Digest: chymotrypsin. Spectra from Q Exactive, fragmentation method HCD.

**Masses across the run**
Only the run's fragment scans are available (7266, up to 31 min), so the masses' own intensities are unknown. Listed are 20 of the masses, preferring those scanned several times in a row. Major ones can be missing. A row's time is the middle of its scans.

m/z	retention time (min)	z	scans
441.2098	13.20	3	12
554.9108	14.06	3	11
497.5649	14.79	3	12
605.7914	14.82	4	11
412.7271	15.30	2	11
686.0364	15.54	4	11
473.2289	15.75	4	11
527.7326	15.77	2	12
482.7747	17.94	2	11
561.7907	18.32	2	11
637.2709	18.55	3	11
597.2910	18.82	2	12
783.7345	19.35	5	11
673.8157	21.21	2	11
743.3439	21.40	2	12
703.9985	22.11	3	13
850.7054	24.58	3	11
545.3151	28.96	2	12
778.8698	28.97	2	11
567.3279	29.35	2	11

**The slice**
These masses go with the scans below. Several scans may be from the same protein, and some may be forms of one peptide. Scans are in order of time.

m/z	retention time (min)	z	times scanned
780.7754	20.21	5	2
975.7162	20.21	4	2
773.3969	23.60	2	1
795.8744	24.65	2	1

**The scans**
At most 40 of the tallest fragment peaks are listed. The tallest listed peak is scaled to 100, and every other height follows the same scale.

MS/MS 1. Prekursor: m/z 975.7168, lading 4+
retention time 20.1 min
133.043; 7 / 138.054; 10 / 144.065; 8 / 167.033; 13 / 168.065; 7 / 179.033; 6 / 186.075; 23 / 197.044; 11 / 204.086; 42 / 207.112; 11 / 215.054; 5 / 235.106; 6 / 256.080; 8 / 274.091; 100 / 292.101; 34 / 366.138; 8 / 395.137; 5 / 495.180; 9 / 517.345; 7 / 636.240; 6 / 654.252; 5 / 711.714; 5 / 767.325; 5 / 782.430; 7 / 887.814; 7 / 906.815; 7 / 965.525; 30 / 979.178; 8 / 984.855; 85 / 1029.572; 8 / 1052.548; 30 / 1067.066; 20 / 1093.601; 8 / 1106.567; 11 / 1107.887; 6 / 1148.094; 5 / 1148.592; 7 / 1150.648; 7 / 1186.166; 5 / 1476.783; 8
Fragment matches: none
First choice: not identified

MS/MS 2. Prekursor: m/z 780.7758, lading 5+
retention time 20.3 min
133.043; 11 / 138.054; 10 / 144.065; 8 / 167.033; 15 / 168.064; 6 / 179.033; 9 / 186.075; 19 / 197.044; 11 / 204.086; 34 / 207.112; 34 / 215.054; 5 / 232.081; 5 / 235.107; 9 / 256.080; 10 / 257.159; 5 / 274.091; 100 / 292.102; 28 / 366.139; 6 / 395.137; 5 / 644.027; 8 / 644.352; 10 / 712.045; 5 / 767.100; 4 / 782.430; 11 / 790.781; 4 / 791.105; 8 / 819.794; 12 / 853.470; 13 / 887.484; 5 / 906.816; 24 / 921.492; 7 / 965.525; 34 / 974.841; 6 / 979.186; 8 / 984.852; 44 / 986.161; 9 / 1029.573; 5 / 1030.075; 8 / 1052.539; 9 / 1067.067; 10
Fragment matches: none
First choice: unidentified

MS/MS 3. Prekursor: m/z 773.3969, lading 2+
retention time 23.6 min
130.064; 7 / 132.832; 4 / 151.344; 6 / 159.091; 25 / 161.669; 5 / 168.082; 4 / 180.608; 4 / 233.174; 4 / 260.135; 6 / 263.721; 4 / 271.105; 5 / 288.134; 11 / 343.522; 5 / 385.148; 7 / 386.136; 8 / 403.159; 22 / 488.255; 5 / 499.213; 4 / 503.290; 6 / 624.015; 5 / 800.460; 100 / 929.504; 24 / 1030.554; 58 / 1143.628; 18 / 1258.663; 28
Fragment matches: y5 503.290, y8 800.460, y9 929.504, y10 1030.554, y11 1143.628, y12 1258.663, b2 288.134, b3 403.159, b3-H2O 385.148, a2 260.135, immonium W 159.091
First choice: WTDITEPSIGRASL
How sure: 90%

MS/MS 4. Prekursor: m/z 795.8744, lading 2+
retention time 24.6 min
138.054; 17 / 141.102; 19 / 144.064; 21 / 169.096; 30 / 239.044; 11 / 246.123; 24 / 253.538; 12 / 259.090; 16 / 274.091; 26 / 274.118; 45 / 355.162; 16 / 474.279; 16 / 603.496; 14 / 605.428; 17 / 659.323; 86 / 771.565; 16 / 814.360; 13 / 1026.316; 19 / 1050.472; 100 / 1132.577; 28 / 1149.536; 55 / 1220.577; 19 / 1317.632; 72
Fragment matches: y3 474.279, y9 1050.472, y10 1149.536, y11 1220.577, y12 1317.632, y12^2 659.323, b2 274.118, a2 246.123, PA-CO internal 141.102, PA internal 169.096
First choice: SWPAVGNC[Carbamidomethyl]SSALRW
How sure: 90%

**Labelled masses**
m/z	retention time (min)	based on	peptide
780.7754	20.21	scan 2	unknown
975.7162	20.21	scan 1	unknown
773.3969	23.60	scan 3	WTDITEPSIGRASL
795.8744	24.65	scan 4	SWPAVGNC[Carbamidomethyl]SSALRW